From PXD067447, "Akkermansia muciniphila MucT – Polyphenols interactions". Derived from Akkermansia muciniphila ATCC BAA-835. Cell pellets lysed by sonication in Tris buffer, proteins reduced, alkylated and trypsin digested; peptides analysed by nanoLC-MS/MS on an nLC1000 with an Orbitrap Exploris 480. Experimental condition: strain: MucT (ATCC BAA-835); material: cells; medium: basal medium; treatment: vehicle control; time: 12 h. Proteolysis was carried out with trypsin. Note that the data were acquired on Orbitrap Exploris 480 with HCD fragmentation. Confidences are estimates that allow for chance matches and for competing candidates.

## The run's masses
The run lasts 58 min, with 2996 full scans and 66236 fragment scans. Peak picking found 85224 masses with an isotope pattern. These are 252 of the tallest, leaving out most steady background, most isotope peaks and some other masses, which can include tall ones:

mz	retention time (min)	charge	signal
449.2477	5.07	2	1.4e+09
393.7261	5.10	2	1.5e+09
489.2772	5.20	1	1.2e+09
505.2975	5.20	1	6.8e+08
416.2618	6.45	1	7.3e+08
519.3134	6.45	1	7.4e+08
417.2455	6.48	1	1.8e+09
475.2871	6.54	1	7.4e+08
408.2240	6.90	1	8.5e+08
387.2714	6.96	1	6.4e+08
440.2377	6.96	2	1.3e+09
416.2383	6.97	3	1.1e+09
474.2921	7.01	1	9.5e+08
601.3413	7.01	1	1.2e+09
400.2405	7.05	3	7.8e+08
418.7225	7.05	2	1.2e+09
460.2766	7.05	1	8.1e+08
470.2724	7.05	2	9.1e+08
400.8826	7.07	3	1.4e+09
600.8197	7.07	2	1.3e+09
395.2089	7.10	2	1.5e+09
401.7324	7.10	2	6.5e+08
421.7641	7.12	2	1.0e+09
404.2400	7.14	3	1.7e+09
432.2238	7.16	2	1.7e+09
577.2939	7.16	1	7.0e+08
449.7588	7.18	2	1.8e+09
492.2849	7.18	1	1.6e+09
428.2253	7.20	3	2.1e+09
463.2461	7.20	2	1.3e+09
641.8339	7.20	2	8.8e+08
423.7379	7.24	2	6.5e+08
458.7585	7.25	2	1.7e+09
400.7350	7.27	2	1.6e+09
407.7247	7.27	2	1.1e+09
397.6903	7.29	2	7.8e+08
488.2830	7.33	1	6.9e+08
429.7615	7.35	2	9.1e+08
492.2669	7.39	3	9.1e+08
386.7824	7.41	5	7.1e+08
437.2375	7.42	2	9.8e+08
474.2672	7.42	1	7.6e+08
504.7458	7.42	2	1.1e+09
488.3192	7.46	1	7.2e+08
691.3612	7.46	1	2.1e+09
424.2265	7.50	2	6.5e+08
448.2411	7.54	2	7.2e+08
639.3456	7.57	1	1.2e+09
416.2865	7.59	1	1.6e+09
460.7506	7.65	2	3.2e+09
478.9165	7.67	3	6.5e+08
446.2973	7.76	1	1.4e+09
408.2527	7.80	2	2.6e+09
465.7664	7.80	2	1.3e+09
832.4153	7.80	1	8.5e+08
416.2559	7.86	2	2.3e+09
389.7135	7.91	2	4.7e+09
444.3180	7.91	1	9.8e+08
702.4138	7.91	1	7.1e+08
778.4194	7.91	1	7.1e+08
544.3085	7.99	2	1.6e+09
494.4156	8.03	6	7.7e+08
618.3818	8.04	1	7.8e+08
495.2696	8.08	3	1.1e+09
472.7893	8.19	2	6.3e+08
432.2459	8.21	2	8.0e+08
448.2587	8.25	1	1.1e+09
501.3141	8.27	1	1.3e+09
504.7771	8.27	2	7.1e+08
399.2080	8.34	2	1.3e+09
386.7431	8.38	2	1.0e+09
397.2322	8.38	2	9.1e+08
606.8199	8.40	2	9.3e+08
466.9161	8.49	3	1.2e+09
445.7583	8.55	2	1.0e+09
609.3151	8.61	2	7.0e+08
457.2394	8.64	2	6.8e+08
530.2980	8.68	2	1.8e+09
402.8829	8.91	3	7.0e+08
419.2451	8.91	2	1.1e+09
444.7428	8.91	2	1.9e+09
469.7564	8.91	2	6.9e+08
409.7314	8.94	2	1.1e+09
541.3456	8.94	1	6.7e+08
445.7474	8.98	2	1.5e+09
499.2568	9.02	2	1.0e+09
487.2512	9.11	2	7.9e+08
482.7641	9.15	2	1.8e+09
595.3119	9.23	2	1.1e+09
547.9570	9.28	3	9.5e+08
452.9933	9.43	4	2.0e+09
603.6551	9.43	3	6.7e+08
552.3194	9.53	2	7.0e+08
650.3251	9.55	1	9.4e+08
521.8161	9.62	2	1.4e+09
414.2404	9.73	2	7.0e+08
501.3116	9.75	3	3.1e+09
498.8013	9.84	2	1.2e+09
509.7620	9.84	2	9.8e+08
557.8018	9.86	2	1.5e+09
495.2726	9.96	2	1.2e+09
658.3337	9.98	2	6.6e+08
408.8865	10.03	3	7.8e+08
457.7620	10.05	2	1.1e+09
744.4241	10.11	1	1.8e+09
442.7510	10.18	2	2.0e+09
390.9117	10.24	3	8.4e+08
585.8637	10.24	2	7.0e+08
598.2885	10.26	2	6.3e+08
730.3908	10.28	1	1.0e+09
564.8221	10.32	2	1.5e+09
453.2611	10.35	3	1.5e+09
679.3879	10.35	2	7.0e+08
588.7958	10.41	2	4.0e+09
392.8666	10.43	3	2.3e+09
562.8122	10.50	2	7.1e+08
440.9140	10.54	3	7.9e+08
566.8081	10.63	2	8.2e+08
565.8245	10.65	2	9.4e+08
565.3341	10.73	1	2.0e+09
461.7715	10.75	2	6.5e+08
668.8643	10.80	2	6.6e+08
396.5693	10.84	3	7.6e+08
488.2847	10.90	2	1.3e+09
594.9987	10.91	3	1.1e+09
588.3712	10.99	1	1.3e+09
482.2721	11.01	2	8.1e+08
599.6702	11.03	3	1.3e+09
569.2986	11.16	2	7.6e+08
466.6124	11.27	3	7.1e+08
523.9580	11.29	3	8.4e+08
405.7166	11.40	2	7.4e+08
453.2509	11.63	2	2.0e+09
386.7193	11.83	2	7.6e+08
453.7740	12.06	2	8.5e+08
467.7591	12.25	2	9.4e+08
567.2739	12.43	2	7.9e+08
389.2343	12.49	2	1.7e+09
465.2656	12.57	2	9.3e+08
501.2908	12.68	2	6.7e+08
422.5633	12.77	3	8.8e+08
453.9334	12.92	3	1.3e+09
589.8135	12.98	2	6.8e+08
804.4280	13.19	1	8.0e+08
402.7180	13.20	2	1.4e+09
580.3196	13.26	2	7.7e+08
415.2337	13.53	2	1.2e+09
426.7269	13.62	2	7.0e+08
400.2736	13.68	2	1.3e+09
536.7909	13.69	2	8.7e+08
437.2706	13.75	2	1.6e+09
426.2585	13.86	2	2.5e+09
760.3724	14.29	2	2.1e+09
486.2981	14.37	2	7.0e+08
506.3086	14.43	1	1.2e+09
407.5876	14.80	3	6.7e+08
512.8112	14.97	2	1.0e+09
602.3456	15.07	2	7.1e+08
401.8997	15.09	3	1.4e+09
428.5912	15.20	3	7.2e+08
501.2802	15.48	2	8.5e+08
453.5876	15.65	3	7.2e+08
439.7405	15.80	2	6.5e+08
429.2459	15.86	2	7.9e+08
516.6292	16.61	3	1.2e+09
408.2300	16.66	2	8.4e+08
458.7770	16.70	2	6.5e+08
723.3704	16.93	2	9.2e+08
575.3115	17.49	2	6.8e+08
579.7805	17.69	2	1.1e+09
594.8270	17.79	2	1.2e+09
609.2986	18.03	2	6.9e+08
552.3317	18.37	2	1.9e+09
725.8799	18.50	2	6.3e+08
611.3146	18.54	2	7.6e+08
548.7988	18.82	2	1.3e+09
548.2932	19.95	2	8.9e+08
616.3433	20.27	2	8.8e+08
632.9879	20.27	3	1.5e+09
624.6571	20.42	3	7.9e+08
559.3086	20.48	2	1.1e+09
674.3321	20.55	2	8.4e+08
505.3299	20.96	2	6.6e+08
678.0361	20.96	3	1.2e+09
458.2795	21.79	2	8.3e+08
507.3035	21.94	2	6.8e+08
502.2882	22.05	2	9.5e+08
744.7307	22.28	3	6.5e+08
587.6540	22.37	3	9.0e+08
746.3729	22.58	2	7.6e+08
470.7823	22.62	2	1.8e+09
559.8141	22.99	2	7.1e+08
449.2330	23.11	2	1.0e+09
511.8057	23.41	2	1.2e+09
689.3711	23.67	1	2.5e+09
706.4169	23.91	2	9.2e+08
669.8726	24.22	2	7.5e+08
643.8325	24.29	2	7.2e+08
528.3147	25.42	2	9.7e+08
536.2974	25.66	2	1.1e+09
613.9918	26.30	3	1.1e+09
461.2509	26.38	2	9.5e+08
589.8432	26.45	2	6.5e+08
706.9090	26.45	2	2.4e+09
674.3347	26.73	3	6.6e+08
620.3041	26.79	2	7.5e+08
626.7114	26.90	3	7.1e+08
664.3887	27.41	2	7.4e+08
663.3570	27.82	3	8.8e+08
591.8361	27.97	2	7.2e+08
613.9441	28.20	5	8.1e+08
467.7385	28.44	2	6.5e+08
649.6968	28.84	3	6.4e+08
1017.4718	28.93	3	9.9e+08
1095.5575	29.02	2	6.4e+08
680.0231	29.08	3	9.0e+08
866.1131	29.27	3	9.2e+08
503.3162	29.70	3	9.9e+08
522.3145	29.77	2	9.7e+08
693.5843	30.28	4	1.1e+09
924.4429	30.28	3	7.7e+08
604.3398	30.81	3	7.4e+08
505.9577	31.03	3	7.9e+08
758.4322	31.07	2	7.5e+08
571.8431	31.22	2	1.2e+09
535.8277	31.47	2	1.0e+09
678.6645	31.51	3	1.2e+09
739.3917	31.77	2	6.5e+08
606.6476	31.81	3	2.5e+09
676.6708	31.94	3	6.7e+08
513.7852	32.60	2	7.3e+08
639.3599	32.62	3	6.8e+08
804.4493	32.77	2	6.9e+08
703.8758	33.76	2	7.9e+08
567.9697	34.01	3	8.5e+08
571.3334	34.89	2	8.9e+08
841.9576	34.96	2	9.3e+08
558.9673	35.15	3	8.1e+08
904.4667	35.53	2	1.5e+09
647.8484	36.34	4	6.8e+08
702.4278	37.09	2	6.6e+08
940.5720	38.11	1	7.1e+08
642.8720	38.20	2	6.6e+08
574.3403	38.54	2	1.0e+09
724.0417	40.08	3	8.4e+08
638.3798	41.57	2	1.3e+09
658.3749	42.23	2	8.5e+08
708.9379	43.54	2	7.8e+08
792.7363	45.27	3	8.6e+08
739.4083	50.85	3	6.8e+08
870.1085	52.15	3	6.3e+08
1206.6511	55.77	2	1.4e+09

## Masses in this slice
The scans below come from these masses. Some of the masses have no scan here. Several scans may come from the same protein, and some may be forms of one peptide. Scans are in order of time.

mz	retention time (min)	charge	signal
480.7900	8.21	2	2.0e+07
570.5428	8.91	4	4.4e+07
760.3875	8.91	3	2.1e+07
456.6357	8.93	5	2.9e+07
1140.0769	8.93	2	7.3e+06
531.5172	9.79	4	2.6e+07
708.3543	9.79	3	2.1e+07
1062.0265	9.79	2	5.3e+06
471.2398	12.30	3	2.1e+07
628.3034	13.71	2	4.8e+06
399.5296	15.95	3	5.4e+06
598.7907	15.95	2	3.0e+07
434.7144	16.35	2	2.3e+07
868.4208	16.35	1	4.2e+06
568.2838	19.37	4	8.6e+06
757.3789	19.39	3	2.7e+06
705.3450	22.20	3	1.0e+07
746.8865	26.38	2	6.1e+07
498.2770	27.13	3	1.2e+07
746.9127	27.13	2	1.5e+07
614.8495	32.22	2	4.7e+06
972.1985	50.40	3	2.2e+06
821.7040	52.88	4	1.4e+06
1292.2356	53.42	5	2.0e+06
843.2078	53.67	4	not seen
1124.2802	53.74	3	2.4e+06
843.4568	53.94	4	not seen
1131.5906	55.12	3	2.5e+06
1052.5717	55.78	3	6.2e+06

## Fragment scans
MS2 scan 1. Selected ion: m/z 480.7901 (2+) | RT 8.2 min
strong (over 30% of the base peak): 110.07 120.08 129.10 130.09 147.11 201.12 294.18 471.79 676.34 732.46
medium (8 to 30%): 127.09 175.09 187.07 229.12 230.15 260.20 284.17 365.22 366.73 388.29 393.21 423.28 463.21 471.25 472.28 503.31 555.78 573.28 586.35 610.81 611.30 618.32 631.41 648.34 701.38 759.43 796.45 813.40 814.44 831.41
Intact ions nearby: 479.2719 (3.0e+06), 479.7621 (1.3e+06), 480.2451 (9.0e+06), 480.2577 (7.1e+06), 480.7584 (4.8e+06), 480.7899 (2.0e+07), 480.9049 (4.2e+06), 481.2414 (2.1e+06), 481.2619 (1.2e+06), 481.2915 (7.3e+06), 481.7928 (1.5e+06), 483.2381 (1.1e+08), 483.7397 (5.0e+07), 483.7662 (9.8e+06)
Peak assignments:
147.11  y1
260.20  y2
388.29  y3
503.31  y4
631.41  y5
732.46  y6
366.73  y6²⁺
423.28  y7²⁺
229.12  b2
573.28  b5
701.38  b6
129.10  y1-H2O
130.09  y1-NH3
796.45  b7-H2O
201.12  a2
471.79  precursor-H2O²⁺
472.28  precursor-NH3²⁺
230.15  internal-TK
Putative peptide: DLTKDKIK
Match probability: 0.99
Alternatives: n/a
Protein: PpiC-type peptidyl-prolyl cis-trans isomerase (Amuc_0289, B2UMS5)

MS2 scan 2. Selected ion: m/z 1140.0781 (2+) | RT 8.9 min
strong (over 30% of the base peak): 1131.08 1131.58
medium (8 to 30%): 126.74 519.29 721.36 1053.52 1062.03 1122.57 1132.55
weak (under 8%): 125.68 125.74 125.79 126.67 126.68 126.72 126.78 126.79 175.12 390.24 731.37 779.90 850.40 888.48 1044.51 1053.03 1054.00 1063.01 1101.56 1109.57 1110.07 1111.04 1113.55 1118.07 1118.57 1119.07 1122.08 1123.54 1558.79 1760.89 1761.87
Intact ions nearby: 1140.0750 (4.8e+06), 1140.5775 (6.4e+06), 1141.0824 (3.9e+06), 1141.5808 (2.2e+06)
Peak assignments:
175.12  y1
390.24  y3
519.29  y4
731.37  y6
1558.79  y13
779.90  y13²⁺
721.36  b7
850.40  b8
1053.03  b19²⁺
1044.51  b19-NH3²⁺
1131.08  precursor-H2O²⁺
1131.58  precursor-H2O²⁺ M+1
Putative peptide: AVQLHGDEGRETVRPDESKR
Match probability: 0.90
Alternatives: n/a
Protein: PpiC-type peptidyl-prolyl cis-trans isomerase (Amuc_0289, B2UMS5)

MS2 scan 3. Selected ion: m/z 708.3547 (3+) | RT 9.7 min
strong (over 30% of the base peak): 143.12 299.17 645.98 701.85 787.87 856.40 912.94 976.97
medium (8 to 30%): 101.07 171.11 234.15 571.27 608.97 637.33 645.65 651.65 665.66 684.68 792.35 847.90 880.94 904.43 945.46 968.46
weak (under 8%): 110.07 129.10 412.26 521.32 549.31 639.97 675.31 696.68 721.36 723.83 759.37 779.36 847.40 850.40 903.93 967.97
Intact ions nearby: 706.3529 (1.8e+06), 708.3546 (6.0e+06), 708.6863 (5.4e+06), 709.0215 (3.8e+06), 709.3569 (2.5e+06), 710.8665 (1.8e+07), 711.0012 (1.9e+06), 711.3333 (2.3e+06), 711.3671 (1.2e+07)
Against scan 2, the neutral mass is about 156.10 Da lighter. The peaks in common include scan 2's b7 and b8. Moved by the same mass, divided by the ion's charge: that scan's y3 to 234.15 (y2 here), y13²⁺ to 701.85 (y12²⁺ here).
Peak assignments:
234.15  y2
637.33  y11²⁺
701.85  y12²⁺
759.37  y13²⁺
787.87  y14²⁺
856.40  y15²⁺
912.94  y16²⁺
608.97  y16³⁺
976.97  y17²⁺
651.65  y17³⁺
684.68  y18³⁺
171.11  b2
299.17  b3
412.26  b4
549.31  b5
721.36  b7
850.40  b8
880.94  b16²⁺
945.46  b17²⁺
129.10  y1-H2O
779.36  y14-NH3²⁺
847.40  y15-H2O²⁺
847.90  y15-NH3²⁺
903.93  y16-H2O²⁺
904.43  y16-NH3²⁺
967.97  y17-H2O²⁺
968.46  y17-NH3²⁺
143.12  a2
101.07  immonium Q
110.07  immonium H
Putative peptide: AVQLHGDEGRETVRPDESK
Match probability: 0.99
Alternatives: n/a
Protein: PpiC-type peptidyl-prolyl cis-trans isomerase (Amuc_0289, B2UMS5)

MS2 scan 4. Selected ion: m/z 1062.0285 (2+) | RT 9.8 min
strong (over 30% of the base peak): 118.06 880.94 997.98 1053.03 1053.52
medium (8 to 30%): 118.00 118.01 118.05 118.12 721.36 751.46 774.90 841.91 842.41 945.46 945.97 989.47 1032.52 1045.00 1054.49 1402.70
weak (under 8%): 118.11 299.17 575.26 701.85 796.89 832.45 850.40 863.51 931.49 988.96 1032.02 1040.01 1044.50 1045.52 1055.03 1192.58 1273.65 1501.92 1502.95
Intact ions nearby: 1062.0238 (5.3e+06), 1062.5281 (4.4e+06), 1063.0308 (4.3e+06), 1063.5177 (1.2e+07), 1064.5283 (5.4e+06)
The same neutral mass as scan 3, at another charge and at about the same time. The peaks in common include scan 3's b3, b7, b8, b16²⁺, b17²⁺ and y12²⁺.
Peak assignments:
575.26  y5
931.49  y8
1273.65  y11
1402.70  y12
701.85  y12²⁺
299.17  b3
721.36  b7
850.40  b8
1192.58  b11
774.90  b14²⁺
880.94  b16²⁺
945.46  b17²⁺
988.96  b18²⁺
1045.52  b10-H2O
1053.03  precursor-H2O²⁺
1053.52  precursor-NH3²⁺
945.97  b17²⁺ M+1
989.47  b18²⁺ M+1
Putative peptide: AVQLHGDEGRETVRPDESK
Match probability: 0.90
Alternatives: n/a
Protein: PpiC-type peptidyl-prolyl cis-trans isomerase (Amuc_0289, B2UMS5)

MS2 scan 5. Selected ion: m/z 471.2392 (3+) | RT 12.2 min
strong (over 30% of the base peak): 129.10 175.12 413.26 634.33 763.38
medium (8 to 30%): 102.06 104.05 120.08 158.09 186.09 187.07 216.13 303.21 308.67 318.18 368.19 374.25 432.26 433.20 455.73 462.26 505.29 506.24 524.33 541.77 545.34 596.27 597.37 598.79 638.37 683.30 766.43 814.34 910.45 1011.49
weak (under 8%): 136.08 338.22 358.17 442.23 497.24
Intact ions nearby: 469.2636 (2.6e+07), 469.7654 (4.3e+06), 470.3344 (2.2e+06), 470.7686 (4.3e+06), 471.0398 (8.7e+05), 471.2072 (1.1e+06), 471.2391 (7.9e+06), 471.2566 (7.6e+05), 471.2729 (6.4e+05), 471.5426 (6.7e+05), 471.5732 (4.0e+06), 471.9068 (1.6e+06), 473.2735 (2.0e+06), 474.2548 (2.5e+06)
Peak assignments:
175.12  y1
303.21  y2
374.25  y3
505.29  y4
634.33  y5
763.38  y6
910.45  y7
455.73  y7²⁺
1011.49  y8
541.77  y9²⁺
598.79  y10²⁺
442.23  y11³⁺
216.13  b2
158.09  y1-NH3
308.67  y5-H2O²⁺
497.24  y8-H2O²⁺
186.09  internal-NA
102.06  immonium E
104.05  immonium M
120.08  immonium F
Putative peptide: SKNATFEEMAKR
Match probability: 0.99
Alternatives: n/a
Protein: PpiC-type peptidyl-prolyl cis-trans isomerase (Amuc_0289, B2UMS5)
Likely interfering peptide: IKGQVAMSYDNGK (3+, m/z 470.91): y3 318.18, y4 433.20, y5 596.27, b6 597.37, y6 683.30, y7 814.34

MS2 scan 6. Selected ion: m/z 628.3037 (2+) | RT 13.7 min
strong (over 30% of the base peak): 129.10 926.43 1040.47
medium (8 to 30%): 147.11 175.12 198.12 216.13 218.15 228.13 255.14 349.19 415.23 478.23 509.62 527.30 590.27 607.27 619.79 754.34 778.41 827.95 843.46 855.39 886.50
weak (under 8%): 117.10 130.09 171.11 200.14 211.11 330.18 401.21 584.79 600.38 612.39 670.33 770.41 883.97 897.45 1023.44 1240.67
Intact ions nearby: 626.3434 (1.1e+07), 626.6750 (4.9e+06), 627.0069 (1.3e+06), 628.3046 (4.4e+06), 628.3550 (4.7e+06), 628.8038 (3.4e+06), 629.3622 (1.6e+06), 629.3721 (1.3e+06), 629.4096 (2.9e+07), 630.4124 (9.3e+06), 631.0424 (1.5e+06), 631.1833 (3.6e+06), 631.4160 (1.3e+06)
Against scan 5, this peptide measures about 156.10 Da lighter. Recurring here: that scan's b2. Shifted by that mass: that scan's y2 to 147.11 (y1 here), y3 to 218.15 (y2 here), y4 to 349.19 (y3 here), y5 to 478.23 (y4 here), y6 to 607.27 (y5 here).
Peak assignments:
147.11  y1
218.15  y2
349.19  y3
478.23  y4
607.27  y5
754.34  y6
855.39  y7
926.43  y8
1040.47  y9
584.79  y10²⁺
216.13  b2
330.18  b3
401.21  b4
129.10  y1-H2O
130.09  y1-NH3
200.14  y2-H2O
1023.44  y9-NH3
198.12  b2-H2O
619.79  precursor-NH3²⁺
415.23  internal-KNAT
Putative peptide: SKNATFEEMAK
Match probability: 0.99
Alternatives: n/a
Protein: PpiC-type peptidyl-prolyl cis-trans isomerase (Amuc_0289, B2UMS5)

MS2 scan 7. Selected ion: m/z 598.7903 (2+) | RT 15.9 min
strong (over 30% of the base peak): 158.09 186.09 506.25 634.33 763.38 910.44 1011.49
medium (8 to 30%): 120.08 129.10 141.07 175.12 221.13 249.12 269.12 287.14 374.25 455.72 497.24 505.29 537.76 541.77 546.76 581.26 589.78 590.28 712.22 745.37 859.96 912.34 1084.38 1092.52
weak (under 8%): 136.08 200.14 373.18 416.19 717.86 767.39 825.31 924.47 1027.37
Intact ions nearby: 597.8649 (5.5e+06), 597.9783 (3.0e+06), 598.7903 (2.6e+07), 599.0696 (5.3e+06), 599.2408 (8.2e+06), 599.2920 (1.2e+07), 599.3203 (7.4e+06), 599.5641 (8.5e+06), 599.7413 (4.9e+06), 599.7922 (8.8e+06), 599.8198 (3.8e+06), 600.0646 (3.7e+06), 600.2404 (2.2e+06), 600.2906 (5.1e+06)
Compared with scan 5, this peptide measures about 215.13 Da lighter. Recurring here: scan 5's y3, y4, y5, y6, y7, y7²⁺, y8 and y9²⁺.
Peak assignments:
175.12  y1
374.25  y3
505.29  y4
634.33  y5
763.38  y6
910.44  y7
455.72  y7²⁺
1011.49  y8
506.25  y8²⁺
541.77  y9²⁺
186.09  b2
287.14  b3
745.37  y6-H2O
497.24  y8-H2O²⁺
269.12  b3-H2O
416.19  b4-H2O
158.09  a2
589.78  precursor-H2O²⁺
590.28  precursor-NH3²⁺
200.14  internal-AK
221.13  internal-TF-CO
249.12  internal-TF
120.08  immonium F
Putative peptide: NATFEEMAKR
Match probability: 0.99
Alternatives: n/a
Protein: PpiC-type peptidyl-prolyl cis-trans isomerase (Amuc_0289, B2UMS5)

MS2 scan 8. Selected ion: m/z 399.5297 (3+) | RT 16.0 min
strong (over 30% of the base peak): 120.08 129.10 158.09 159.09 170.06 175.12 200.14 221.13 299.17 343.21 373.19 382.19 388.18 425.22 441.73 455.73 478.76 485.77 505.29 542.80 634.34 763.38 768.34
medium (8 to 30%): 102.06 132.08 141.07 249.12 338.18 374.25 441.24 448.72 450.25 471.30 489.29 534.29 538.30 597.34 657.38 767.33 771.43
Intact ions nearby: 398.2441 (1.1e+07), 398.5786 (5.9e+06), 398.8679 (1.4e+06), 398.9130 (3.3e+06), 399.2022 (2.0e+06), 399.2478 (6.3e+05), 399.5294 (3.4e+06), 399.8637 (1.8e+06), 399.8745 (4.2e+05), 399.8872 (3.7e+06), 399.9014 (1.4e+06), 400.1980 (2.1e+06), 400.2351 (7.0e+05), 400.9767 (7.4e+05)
Same neutral mass as scan 7, in a different charge state and at about the same time. The peaks in common include scan 7's y1, y3, y4, y5, y6 and y7²⁺.
Peak assignments:
175.12  y1
374.25  y3
505.29  y4
634.34  y5
763.38  y6
382.19  y6²⁺
455.73  y7²⁺
373.19  y6-H2O²⁺
158.09  a2
102.06  immonium E
120.08  immonium F
Putative peptide: NATFEEMAKR
Match probability: 0.99
Alternatives: n/a
Protein: PpiC-type peptidyl-prolyl cis-trans isomerase (Amuc_0289, B2UMS5)
Likely interfering peptide: NLAQNWKPAR (3+, m/z 399.89): b3 299.17, y3 343.21, y4 471.30, y5 657.38, y6 771.43

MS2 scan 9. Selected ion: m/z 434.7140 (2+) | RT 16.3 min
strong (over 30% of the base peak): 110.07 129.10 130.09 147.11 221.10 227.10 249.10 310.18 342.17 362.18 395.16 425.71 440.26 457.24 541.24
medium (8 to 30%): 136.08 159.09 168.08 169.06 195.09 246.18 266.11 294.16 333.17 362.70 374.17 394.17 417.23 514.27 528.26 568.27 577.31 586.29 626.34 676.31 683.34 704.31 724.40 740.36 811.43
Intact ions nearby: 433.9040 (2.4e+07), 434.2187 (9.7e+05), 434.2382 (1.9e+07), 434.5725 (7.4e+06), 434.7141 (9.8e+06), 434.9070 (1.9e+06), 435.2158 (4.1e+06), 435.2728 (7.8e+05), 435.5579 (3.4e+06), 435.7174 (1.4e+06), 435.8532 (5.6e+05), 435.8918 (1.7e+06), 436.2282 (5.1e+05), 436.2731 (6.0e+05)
Peak assignments:
147.11  y1
310.18  y2
457.24  y3
586.29  y4
683.34  y5
342.17  y5²⁺
740.36  y6
129.10  y1-H2O
130.09  y1-NH3
568.27  y4-H2O
333.17  y5-H2O²⁺
168.08  b2-H2O
169.06  b2-NH3
266.11  b3-NH3
394.17  b4-H2O
395.16  b4-NH3
541.24  b5-H2O
704.31  b6-H2O
425.71  precursor-H2O²⁺
227.10  internal-PE
374.17  internal-PEF
136.08  immonium Y
Putative peptide: QGPEFYK
Match probability: 0.99
Alternatives: n/a
Protein: PpiC-type peptidyl-prolyl cis-trans isomerase (Amuc_0289, B2UMS5)

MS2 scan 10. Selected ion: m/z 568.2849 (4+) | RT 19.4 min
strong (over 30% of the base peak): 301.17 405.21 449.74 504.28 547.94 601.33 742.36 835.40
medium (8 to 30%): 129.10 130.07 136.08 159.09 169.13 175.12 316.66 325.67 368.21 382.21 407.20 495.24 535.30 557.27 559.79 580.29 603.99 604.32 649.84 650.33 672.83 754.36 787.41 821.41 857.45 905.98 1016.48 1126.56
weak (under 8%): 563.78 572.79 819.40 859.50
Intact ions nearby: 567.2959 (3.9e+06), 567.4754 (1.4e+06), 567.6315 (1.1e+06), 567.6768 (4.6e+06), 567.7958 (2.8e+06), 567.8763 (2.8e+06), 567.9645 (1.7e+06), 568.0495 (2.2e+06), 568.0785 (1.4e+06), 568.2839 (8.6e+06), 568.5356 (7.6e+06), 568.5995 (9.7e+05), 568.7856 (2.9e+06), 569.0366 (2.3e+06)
Peak assignments:
175.12  y1
405.21  y3
504.28  y4
601.33  y5
301.17  y5²⁺
787.41  y6
1016.48  y9
572.79  y10²⁺
672.83  y12²⁺
754.36  y13²⁺
407.20  b3
535.30  b4
650.33  b5
325.67  b5²⁺
382.21  b6²⁺
1126.56  b9
563.78  b9²⁺
742.36  b13²⁺
495.24  b13³⁺
835.40  b14²⁺
557.27  b14³⁺
316.66  b5-H2O²⁺
136.08  immonium Y
159.09  immonium W
Putative peptide: RYSKDLYAEKGGDWPVTER
Match probability: 0.99
Alternatives: n/a
Protein: PpiC-type peptidyl-prolyl cis-trans isomerase (Amuc_0289, B2UMS5)

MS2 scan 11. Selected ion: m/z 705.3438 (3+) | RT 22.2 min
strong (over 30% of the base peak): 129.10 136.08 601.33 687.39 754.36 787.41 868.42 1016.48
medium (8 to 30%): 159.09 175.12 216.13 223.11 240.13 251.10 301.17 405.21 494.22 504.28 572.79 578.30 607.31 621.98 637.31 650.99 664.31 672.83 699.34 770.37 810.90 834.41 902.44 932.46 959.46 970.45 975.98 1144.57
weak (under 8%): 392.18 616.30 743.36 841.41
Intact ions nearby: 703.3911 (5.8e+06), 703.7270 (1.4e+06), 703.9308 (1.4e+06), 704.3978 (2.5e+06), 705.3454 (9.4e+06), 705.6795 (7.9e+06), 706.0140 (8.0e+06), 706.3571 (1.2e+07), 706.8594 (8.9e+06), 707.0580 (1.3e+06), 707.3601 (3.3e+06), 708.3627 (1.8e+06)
Against scan 10, this peptide measures about 156.10 Da lighter. Recurring here: that scan's y4, y5, y5²⁺, y6, y9, y10²⁺, y12²⁺ and y13²⁺. Shifted by that mass, divided by the ion's charge: that scan's b3 to 251.10 (b2 here), b5 to 494.22 (b4 here), b9 to 970.45 (b8 here), b13²⁺ to 664.31 (b12²⁺ here).
Peak assignments:
175.12  y1
405.21  y3
504.28  y4
601.33  y5
301.17  y5²⁺
787.41  y6
902.44  y7
959.46  y8
1016.48  y9
1144.57  y10
572.79  y10²⁺
637.31  y11²⁺
672.83  y12²⁺
754.36  y13²⁺
810.90  y14²⁺
868.42  y15²⁺
932.46  y16²⁺
621.98  y16³⁺
975.98  y17²⁺
650.99  y17³⁺
251.10  b2
494.22  b4
607.31  b5
770.37  b6
841.41  b7
970.45  b8
664.31  b12²⁺
223.11  a2
699.34  precursor-H2O³⁺
216.13  internal-SK
392.18  internal-DLY
136.08  immonium Y
159.09  immonium W
Putative peptide: YSKDLYAEKGGDWPVTER
Match probability: 0.99
Alternatives: n/a
Protein: PpiC-type peptidyl-prolyl cis-trans isomerase (Amuc_0289, B2UMS5)

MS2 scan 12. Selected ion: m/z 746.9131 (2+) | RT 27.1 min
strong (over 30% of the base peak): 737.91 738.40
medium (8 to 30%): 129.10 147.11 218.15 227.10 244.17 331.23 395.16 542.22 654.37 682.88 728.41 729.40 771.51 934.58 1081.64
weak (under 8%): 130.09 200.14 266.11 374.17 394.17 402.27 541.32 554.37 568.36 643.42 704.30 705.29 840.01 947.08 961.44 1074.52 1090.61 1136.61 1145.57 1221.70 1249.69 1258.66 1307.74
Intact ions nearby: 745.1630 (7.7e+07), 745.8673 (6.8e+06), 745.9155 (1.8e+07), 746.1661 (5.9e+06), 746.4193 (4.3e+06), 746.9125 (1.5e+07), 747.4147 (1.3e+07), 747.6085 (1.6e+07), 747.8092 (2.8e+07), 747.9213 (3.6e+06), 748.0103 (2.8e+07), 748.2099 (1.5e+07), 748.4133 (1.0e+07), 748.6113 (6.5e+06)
Relative to scan 9, this peptide measures about 624.40 Da heavier. Shared peaks include that scan's y1. Moved by the same mass, divided by the ion's charge: that scan's y2 to 934.58 (y8 here), y3 to 1081.64 (y9 here), y5 to 1307.74 (y11 here), y5²⁺ to 654.37 (y11²⁺ here).
Peak assignments:
147.11  y1
218.15  y2
331.23  y3
402.27  y4
643.42  y6
771.51  y7
934.58  y8
1081.64  y9
541.32  y9²⁺
1307.74  y11
654.37  y11²⁺
682.88  y12²⁺
129.10  y1-H2O
130.09  y1-NH3
200.14  y2-H2O
266.11  b3-NH3
394.17  b4-H2O
395.16  b4-NH3
542.22  b5-NH3
704.30  b6-H2O
705.29  b6-NH3
961.44  b8-NH3
1074.52  b9-NH3
1145.57  b10-NH3
737.91  precursor-H2O²⁺
738.40  precursor-NH3²⁺
227.10  internal-PE
374.17  internal-PEF
Putative peptide: QGPEFYKQLALAK
Match probability: 0.99
Alternatives: n/a
Protein: PpiC-type peptidyl-prolyl cis-trans isomerase (Amuc_0289, B2UMS5)

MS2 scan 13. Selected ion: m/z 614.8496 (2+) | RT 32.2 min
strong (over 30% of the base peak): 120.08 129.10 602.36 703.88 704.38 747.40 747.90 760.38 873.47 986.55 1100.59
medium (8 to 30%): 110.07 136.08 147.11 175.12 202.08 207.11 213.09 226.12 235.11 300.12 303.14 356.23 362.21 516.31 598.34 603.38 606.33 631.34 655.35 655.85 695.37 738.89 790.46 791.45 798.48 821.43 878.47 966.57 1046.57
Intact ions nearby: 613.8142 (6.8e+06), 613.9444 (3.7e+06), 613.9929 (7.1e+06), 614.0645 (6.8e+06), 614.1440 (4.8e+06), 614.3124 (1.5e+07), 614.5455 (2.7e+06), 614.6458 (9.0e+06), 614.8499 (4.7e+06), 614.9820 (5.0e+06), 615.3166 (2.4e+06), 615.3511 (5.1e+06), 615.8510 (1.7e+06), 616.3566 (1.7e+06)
Peak assignments:
175.12  y1
516.31  y4
631.34  y5
760.38  y6
873.47  y7
986.55  y8
1100.59  y9
356.23  b3
226.12  b2-NH3
695.37  b6-H2O
606.33  precursor-NH3²⁺
Putative peptide: KNIIEDLVER
Match probability: 0.99
Alternatives: n/a
Protein: PpiC-type peptidyl-prolyl cis-trans isomerase (Amuc_0289, B2UMS5)

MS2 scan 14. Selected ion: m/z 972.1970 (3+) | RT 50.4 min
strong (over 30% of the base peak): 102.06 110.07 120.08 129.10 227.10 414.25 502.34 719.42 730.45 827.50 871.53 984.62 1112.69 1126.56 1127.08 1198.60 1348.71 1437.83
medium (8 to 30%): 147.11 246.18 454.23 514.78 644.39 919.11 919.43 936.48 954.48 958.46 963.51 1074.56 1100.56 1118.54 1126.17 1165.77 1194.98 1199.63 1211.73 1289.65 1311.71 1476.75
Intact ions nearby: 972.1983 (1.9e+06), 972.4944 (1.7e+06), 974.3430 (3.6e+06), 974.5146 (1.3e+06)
Peak assignments:
147.11  y1
644.39  y6
871.53  y8
984.62  y9
1211.73  y11
1437.83  y13
719.42  y13²⁺
502.34  b4
1476.75  b14
1348.71  b25²⁺
129.10  y1-H2O
1199.63  b11-H2O
1127.08  b21-NH3²⁺
454.23  internal-PEVQ
102.06  immonium E
120.08  immonium F
Putative peptide: KIFIPMLGDDSASTPEVQLNLAELIAK at M+1
Match probability: 0.90
Alternatives: n/a
Protein: PpiC-type peptidyl-prolyl cis-trans isomerase (Amuc_0289, B2UMS5)

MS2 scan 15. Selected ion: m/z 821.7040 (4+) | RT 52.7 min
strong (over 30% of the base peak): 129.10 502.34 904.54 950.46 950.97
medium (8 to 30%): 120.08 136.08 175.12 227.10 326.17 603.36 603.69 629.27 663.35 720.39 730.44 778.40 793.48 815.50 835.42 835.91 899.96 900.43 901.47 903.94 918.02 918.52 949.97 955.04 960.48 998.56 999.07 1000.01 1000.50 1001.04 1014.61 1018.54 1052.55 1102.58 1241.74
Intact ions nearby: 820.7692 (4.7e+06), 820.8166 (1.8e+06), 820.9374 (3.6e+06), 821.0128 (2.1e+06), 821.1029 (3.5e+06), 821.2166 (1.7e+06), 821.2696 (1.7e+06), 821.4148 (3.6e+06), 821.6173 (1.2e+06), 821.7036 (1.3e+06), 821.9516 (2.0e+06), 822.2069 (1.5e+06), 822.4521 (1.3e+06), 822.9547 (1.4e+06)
Peak assignments:
1014.61  y9
1241.74  y11
904.54  y16²⁺
603.36  y16³⁺
955.04  y17²⁺
998.56  y18²⁺
1052.55  y29³⁺
502.34  b4
730.44  b6
901.47  b17²⁺
129.10  y1-H2O
778.40  b15-H2O²⁺
120.08  immonium F
603.69  y16³⁺ M+1
Putative peptide: KIFIPMLGDDSASTPEVQLNLAELIAKEIK
Match probability: 0.90
Alternatives: n/a
Protein: PpiC-type peptidyl-prolyl cis-trans isomerase (Amuc_0289, B2UMS5)

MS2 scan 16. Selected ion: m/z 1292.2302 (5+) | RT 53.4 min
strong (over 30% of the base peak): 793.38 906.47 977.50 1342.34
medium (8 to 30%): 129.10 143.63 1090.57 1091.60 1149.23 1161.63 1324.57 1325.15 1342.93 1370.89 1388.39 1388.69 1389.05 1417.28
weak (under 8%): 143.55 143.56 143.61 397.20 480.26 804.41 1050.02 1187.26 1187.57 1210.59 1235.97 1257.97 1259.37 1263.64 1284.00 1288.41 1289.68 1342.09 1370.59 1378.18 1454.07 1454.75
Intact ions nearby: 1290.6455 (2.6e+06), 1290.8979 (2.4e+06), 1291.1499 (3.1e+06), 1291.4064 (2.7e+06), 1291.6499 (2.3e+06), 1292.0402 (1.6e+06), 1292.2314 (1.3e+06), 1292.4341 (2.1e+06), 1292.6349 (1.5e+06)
Peak assignments: nothing assigned
Putative peptide: unidentified

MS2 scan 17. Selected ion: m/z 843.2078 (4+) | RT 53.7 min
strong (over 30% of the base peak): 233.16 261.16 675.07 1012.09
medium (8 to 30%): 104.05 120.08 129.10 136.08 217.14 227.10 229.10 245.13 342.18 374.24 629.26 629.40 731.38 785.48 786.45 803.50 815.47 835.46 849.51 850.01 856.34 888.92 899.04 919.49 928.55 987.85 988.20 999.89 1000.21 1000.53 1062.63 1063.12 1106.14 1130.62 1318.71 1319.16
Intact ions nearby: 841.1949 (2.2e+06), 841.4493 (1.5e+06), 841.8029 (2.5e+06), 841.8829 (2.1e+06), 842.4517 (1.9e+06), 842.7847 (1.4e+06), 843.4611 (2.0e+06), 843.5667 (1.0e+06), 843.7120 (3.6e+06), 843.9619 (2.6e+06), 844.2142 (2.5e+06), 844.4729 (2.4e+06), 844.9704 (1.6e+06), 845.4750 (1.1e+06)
Peak assignments: nothing assigned
Putative peptide: no peptide assigned

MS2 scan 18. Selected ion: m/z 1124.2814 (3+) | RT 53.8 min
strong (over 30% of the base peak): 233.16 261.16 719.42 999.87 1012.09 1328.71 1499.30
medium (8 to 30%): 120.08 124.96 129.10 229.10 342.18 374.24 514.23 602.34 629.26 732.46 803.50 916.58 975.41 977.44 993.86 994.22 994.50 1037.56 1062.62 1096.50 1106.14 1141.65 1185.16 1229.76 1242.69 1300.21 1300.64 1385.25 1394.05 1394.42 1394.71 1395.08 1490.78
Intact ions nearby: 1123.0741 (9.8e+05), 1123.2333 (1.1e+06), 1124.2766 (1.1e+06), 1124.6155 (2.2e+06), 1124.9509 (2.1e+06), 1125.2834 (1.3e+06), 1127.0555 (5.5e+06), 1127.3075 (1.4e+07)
Peak assignments:
732.46  y6
803.50  y7
916.58  y8
1229.76  y11
1012.09  y18²⁺
1062.62  y19²⁺
1106.14  y20²⁺
1141.65  y21²⁺
1185.16  y22²⁺
1242.69  y23²⁺
1300.21  y24²⁺
1328.71  y25²⁺
1385.25  y26²⁺
1499.30  y28²⁺
999.87  y28³⁺
1037.56  y29³⁺
261.16  b2
374.24  b3
602.34  b5
129.10  y1-H2O
1490.78  y28-NH3²⁺
233.16  a2
229.10  internal-PM
342.18  internal-IPM
514.23  internal-PMLGD
629.26  internal-PMLGDD
120.08  immonium F
Putative peptide: IFIPMLGDDSASTPEVQLNLAELIAKEIKSK
Match probability: 0.99
Alternatives: n/a
Protein: PpiC-type peptidyl-prolyl cis-trans isomerase (Amuc_0289, B2UMS5)

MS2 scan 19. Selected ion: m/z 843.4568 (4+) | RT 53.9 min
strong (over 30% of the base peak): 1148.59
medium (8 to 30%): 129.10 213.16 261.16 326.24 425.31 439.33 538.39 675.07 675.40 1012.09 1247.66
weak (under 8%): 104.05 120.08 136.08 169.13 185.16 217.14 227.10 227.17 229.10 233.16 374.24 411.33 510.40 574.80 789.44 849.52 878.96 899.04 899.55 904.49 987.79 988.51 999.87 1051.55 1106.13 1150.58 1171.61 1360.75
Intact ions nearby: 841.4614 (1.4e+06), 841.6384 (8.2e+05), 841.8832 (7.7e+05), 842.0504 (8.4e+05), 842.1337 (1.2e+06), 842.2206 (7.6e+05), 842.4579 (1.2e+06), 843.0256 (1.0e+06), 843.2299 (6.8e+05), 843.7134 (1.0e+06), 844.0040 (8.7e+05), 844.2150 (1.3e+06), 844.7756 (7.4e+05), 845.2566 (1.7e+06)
Same neutral mass as scan 18, in a different charge state and at about the same time. Shared peaks include that scan's b2, b3, y18²⁺, y20²⁺ and y28³⁺.
Peak assignments:
849.52  y15²⁺
899.04  y16²⁺
1012.09  y18²⁺
675.07  y18³⁺
1106.13  y20²⁺
999.87  y28³⁺
261.16  b2
374.24  b3
129.10  y1-H2O
899.55  y8-NH3
233.16  a2
104.05  immonium M
120.08  immonium F
675.40  y18³⁺ M+1
Putative peptide: IFIPMLGDDSASTPEVQLNLAELIAKEIKSK
Match probability: 0.60
Alternatives: n/a
Protein: PpiC-type peptidyl-prolyl cis-trans isomerase (Amuc_0289, B2UMS5), if the peptide is right

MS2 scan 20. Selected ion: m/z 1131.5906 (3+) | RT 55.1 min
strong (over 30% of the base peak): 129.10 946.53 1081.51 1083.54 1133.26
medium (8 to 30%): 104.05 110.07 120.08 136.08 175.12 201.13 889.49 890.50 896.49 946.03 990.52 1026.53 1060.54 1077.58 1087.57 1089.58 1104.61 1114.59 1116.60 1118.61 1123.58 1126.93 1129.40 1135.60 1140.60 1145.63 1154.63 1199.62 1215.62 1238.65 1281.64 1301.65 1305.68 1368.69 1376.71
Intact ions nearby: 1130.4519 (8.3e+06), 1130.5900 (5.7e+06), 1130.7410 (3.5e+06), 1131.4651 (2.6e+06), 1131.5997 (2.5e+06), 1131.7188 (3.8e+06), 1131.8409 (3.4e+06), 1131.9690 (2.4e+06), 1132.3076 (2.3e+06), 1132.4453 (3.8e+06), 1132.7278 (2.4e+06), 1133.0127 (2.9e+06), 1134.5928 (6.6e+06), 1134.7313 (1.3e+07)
Peak assignments: nothing assigned
Putative peptide: not identified

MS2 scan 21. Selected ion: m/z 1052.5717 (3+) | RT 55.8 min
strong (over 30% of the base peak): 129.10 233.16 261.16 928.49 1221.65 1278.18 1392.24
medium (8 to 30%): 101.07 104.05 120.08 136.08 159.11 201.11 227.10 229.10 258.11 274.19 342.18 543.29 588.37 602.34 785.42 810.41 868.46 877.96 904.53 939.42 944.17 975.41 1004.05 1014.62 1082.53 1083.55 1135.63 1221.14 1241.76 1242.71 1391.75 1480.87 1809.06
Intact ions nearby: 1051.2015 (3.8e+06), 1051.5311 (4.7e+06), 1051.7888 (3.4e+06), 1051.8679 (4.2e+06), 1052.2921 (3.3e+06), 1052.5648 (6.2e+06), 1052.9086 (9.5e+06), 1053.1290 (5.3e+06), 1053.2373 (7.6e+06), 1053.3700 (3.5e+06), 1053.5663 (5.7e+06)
Against scan 15, this peptide measures about 128.09 Da lighter. Recurring here: that scan's y9, y11 and y16²⁺. Moved by the same mass: that scan's b6 to 602.34 (b5 here).
Peak assignments:
588.37  y5
1014.62  y9
1241.76  y11
904.53  y16²⁺
1221.14  y23²⁺
261.16  b2
602.34  b5
129.10  y1-H2O
233.16  a2
342.18  internal-IPM
101.07  immonium Q
104.05  immonium M
120.08  immonium F
1221.65  y23²⁺ M+1
Putative peptide: IFIPMLGDDSASTPEVQLNLAELIAKEIK
Match probability: 0.90
Alternatives: n/a
Protein: PpiC-type peptidyl-prolyl cis-trans isomerase (Amuc_0289, B2UMS5)

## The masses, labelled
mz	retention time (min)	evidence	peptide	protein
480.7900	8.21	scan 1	DLTKDKIK	PpiC-type peptidyl-prolyl cis-trans isomerase (B2UMS5)
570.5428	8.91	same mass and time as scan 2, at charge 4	AVQLHGDEGRETVRPDESKR	PpiC-type peptidyl-prolyl cis-trans isomerase (B2UMS5)
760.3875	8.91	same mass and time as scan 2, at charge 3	AVQLHGDEGRETVRPDESKR	PpiC-type peptidyl-prolyl cis-trans isomerase (B2UMS5)
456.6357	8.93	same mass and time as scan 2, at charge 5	AVQLHGDEGRETVRPDESKR	PpiC-type peptidyl-prolyl cis-trans isomerase (B2UMS5)
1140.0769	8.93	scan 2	AVQLHGDEGRETVRPDESKR	PpiC-type peptidyl-prolyl cis-trans isomerase (B2UMS5)
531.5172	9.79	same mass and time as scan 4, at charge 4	AVQLHGDEGRETVRPDESK	PpiC-type peptidyl-prolyl cis-trans isomerase (B2UMS5)
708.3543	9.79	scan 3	AVQLHGDEGRETVRPDESK	PpiC-type peptidyl-prolyl cis-trans isomerase (B2UMS5)
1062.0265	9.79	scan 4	AVQLHGDEGRETVRPDESK	PpiC-type peptidyl-prolyl cis-trans isomerase (B2UMS5)
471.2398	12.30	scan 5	SKNATFEEMAKR	PpiC-type peptidyl-prolyl cis-trans isomerase (B2UMS5)
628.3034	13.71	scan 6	SKNATFEEMAK	PpiC-type peptidyl-prolyl cis-trans isomerase (B2UMS5)
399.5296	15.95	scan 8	NATFEEMAKR	PpiC-type peptidyl-prolyl cis-trans isomerase (B2UMS5)
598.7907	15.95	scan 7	NATFEEMAKR	PpiC-type peptidyl-prolyl cis-trans isomerase (B2UMS5)
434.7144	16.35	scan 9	QGPEFYK	PpiC-type peptidyl-prolyl cis-trans isomerase (B2UMS5)
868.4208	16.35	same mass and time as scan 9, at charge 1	QGPEFYK	PpiC-type peptidyl-prolyl cis-trans isomerase (B2UMS5)
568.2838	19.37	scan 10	RYSKDLYAEKGGDWPVTER	PpiC-type peptidyl-prolyl cis-trans isomerase (B2UMS5)
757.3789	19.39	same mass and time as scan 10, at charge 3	RYSKDLYAEKGGDWPVTER	PpiC-type peptidyl-prolyl cis-trans isomerase (B2UMS5)
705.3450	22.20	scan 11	YSKDLYAEKGGDWPVTER	PpiC-type peptidyl-prolyl cis-trans isomerase (B2UMS5)
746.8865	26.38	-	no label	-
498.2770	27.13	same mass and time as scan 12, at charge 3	QGPEFYKQLALAK	PpiC-type peptidyl-prolyl cis-trans isomerase (B2UMS5)
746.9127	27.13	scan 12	QGPEFYKQLALAK	PpiC-type peptidyl-prolyl cis-trans isomerase (B2UMS5)
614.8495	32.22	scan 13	KNIIEDLVER	PpiC-type peptidyl-prolyl cis-trans isomerase (B2UMS5)
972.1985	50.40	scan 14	KIFIPMLGDDSASTPEVQLNLAELIAK at M+1	PpiC-type peptidyl-prolyl cis-trans isomerase (B2UMS5)
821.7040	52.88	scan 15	KIFIPMLGDDSASTPEVQLNLAELIAKEIK	PpiC-type peptidyl-prolyl cis-trans isomerase (B2UMS5)
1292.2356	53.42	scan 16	no label	-
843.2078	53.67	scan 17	no label	-
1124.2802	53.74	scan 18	IFIPMLGDDSASTPEVQLNLAELIAKEIKSK	PpiC-type peptidyl-prolyl cis-trans isomerase (B2UMS5)
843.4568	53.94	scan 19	IFIPMLGDDSASTPEVQLNLAELIAKEIKSK (uncertain)	PpiC-type peptidyl-prolyl cis-trans isomerase (B2UMS5), if the peptide is right
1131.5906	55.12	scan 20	no label	-
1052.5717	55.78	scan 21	IFIPMLGDDSASTPEVQLNLAELIAKEIK	PpiC-type peptidyl-prolyl cis-trans isomerase (B2UMS5)

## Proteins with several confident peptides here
- Scans 1, 2, 3, 4, 5, 6, 7, 8, 9, 10, 11, 12, 13, 14, 15, 18 and 21: 15 peptides of PpiC-type peptidyl-prolyl cis-trans isomerase (Amuc_0289, B2UMS5). These scans cover residues 46-65, 117-139, 233-240 and 243-302 of its 384 residues. Scan 19 may belong here too.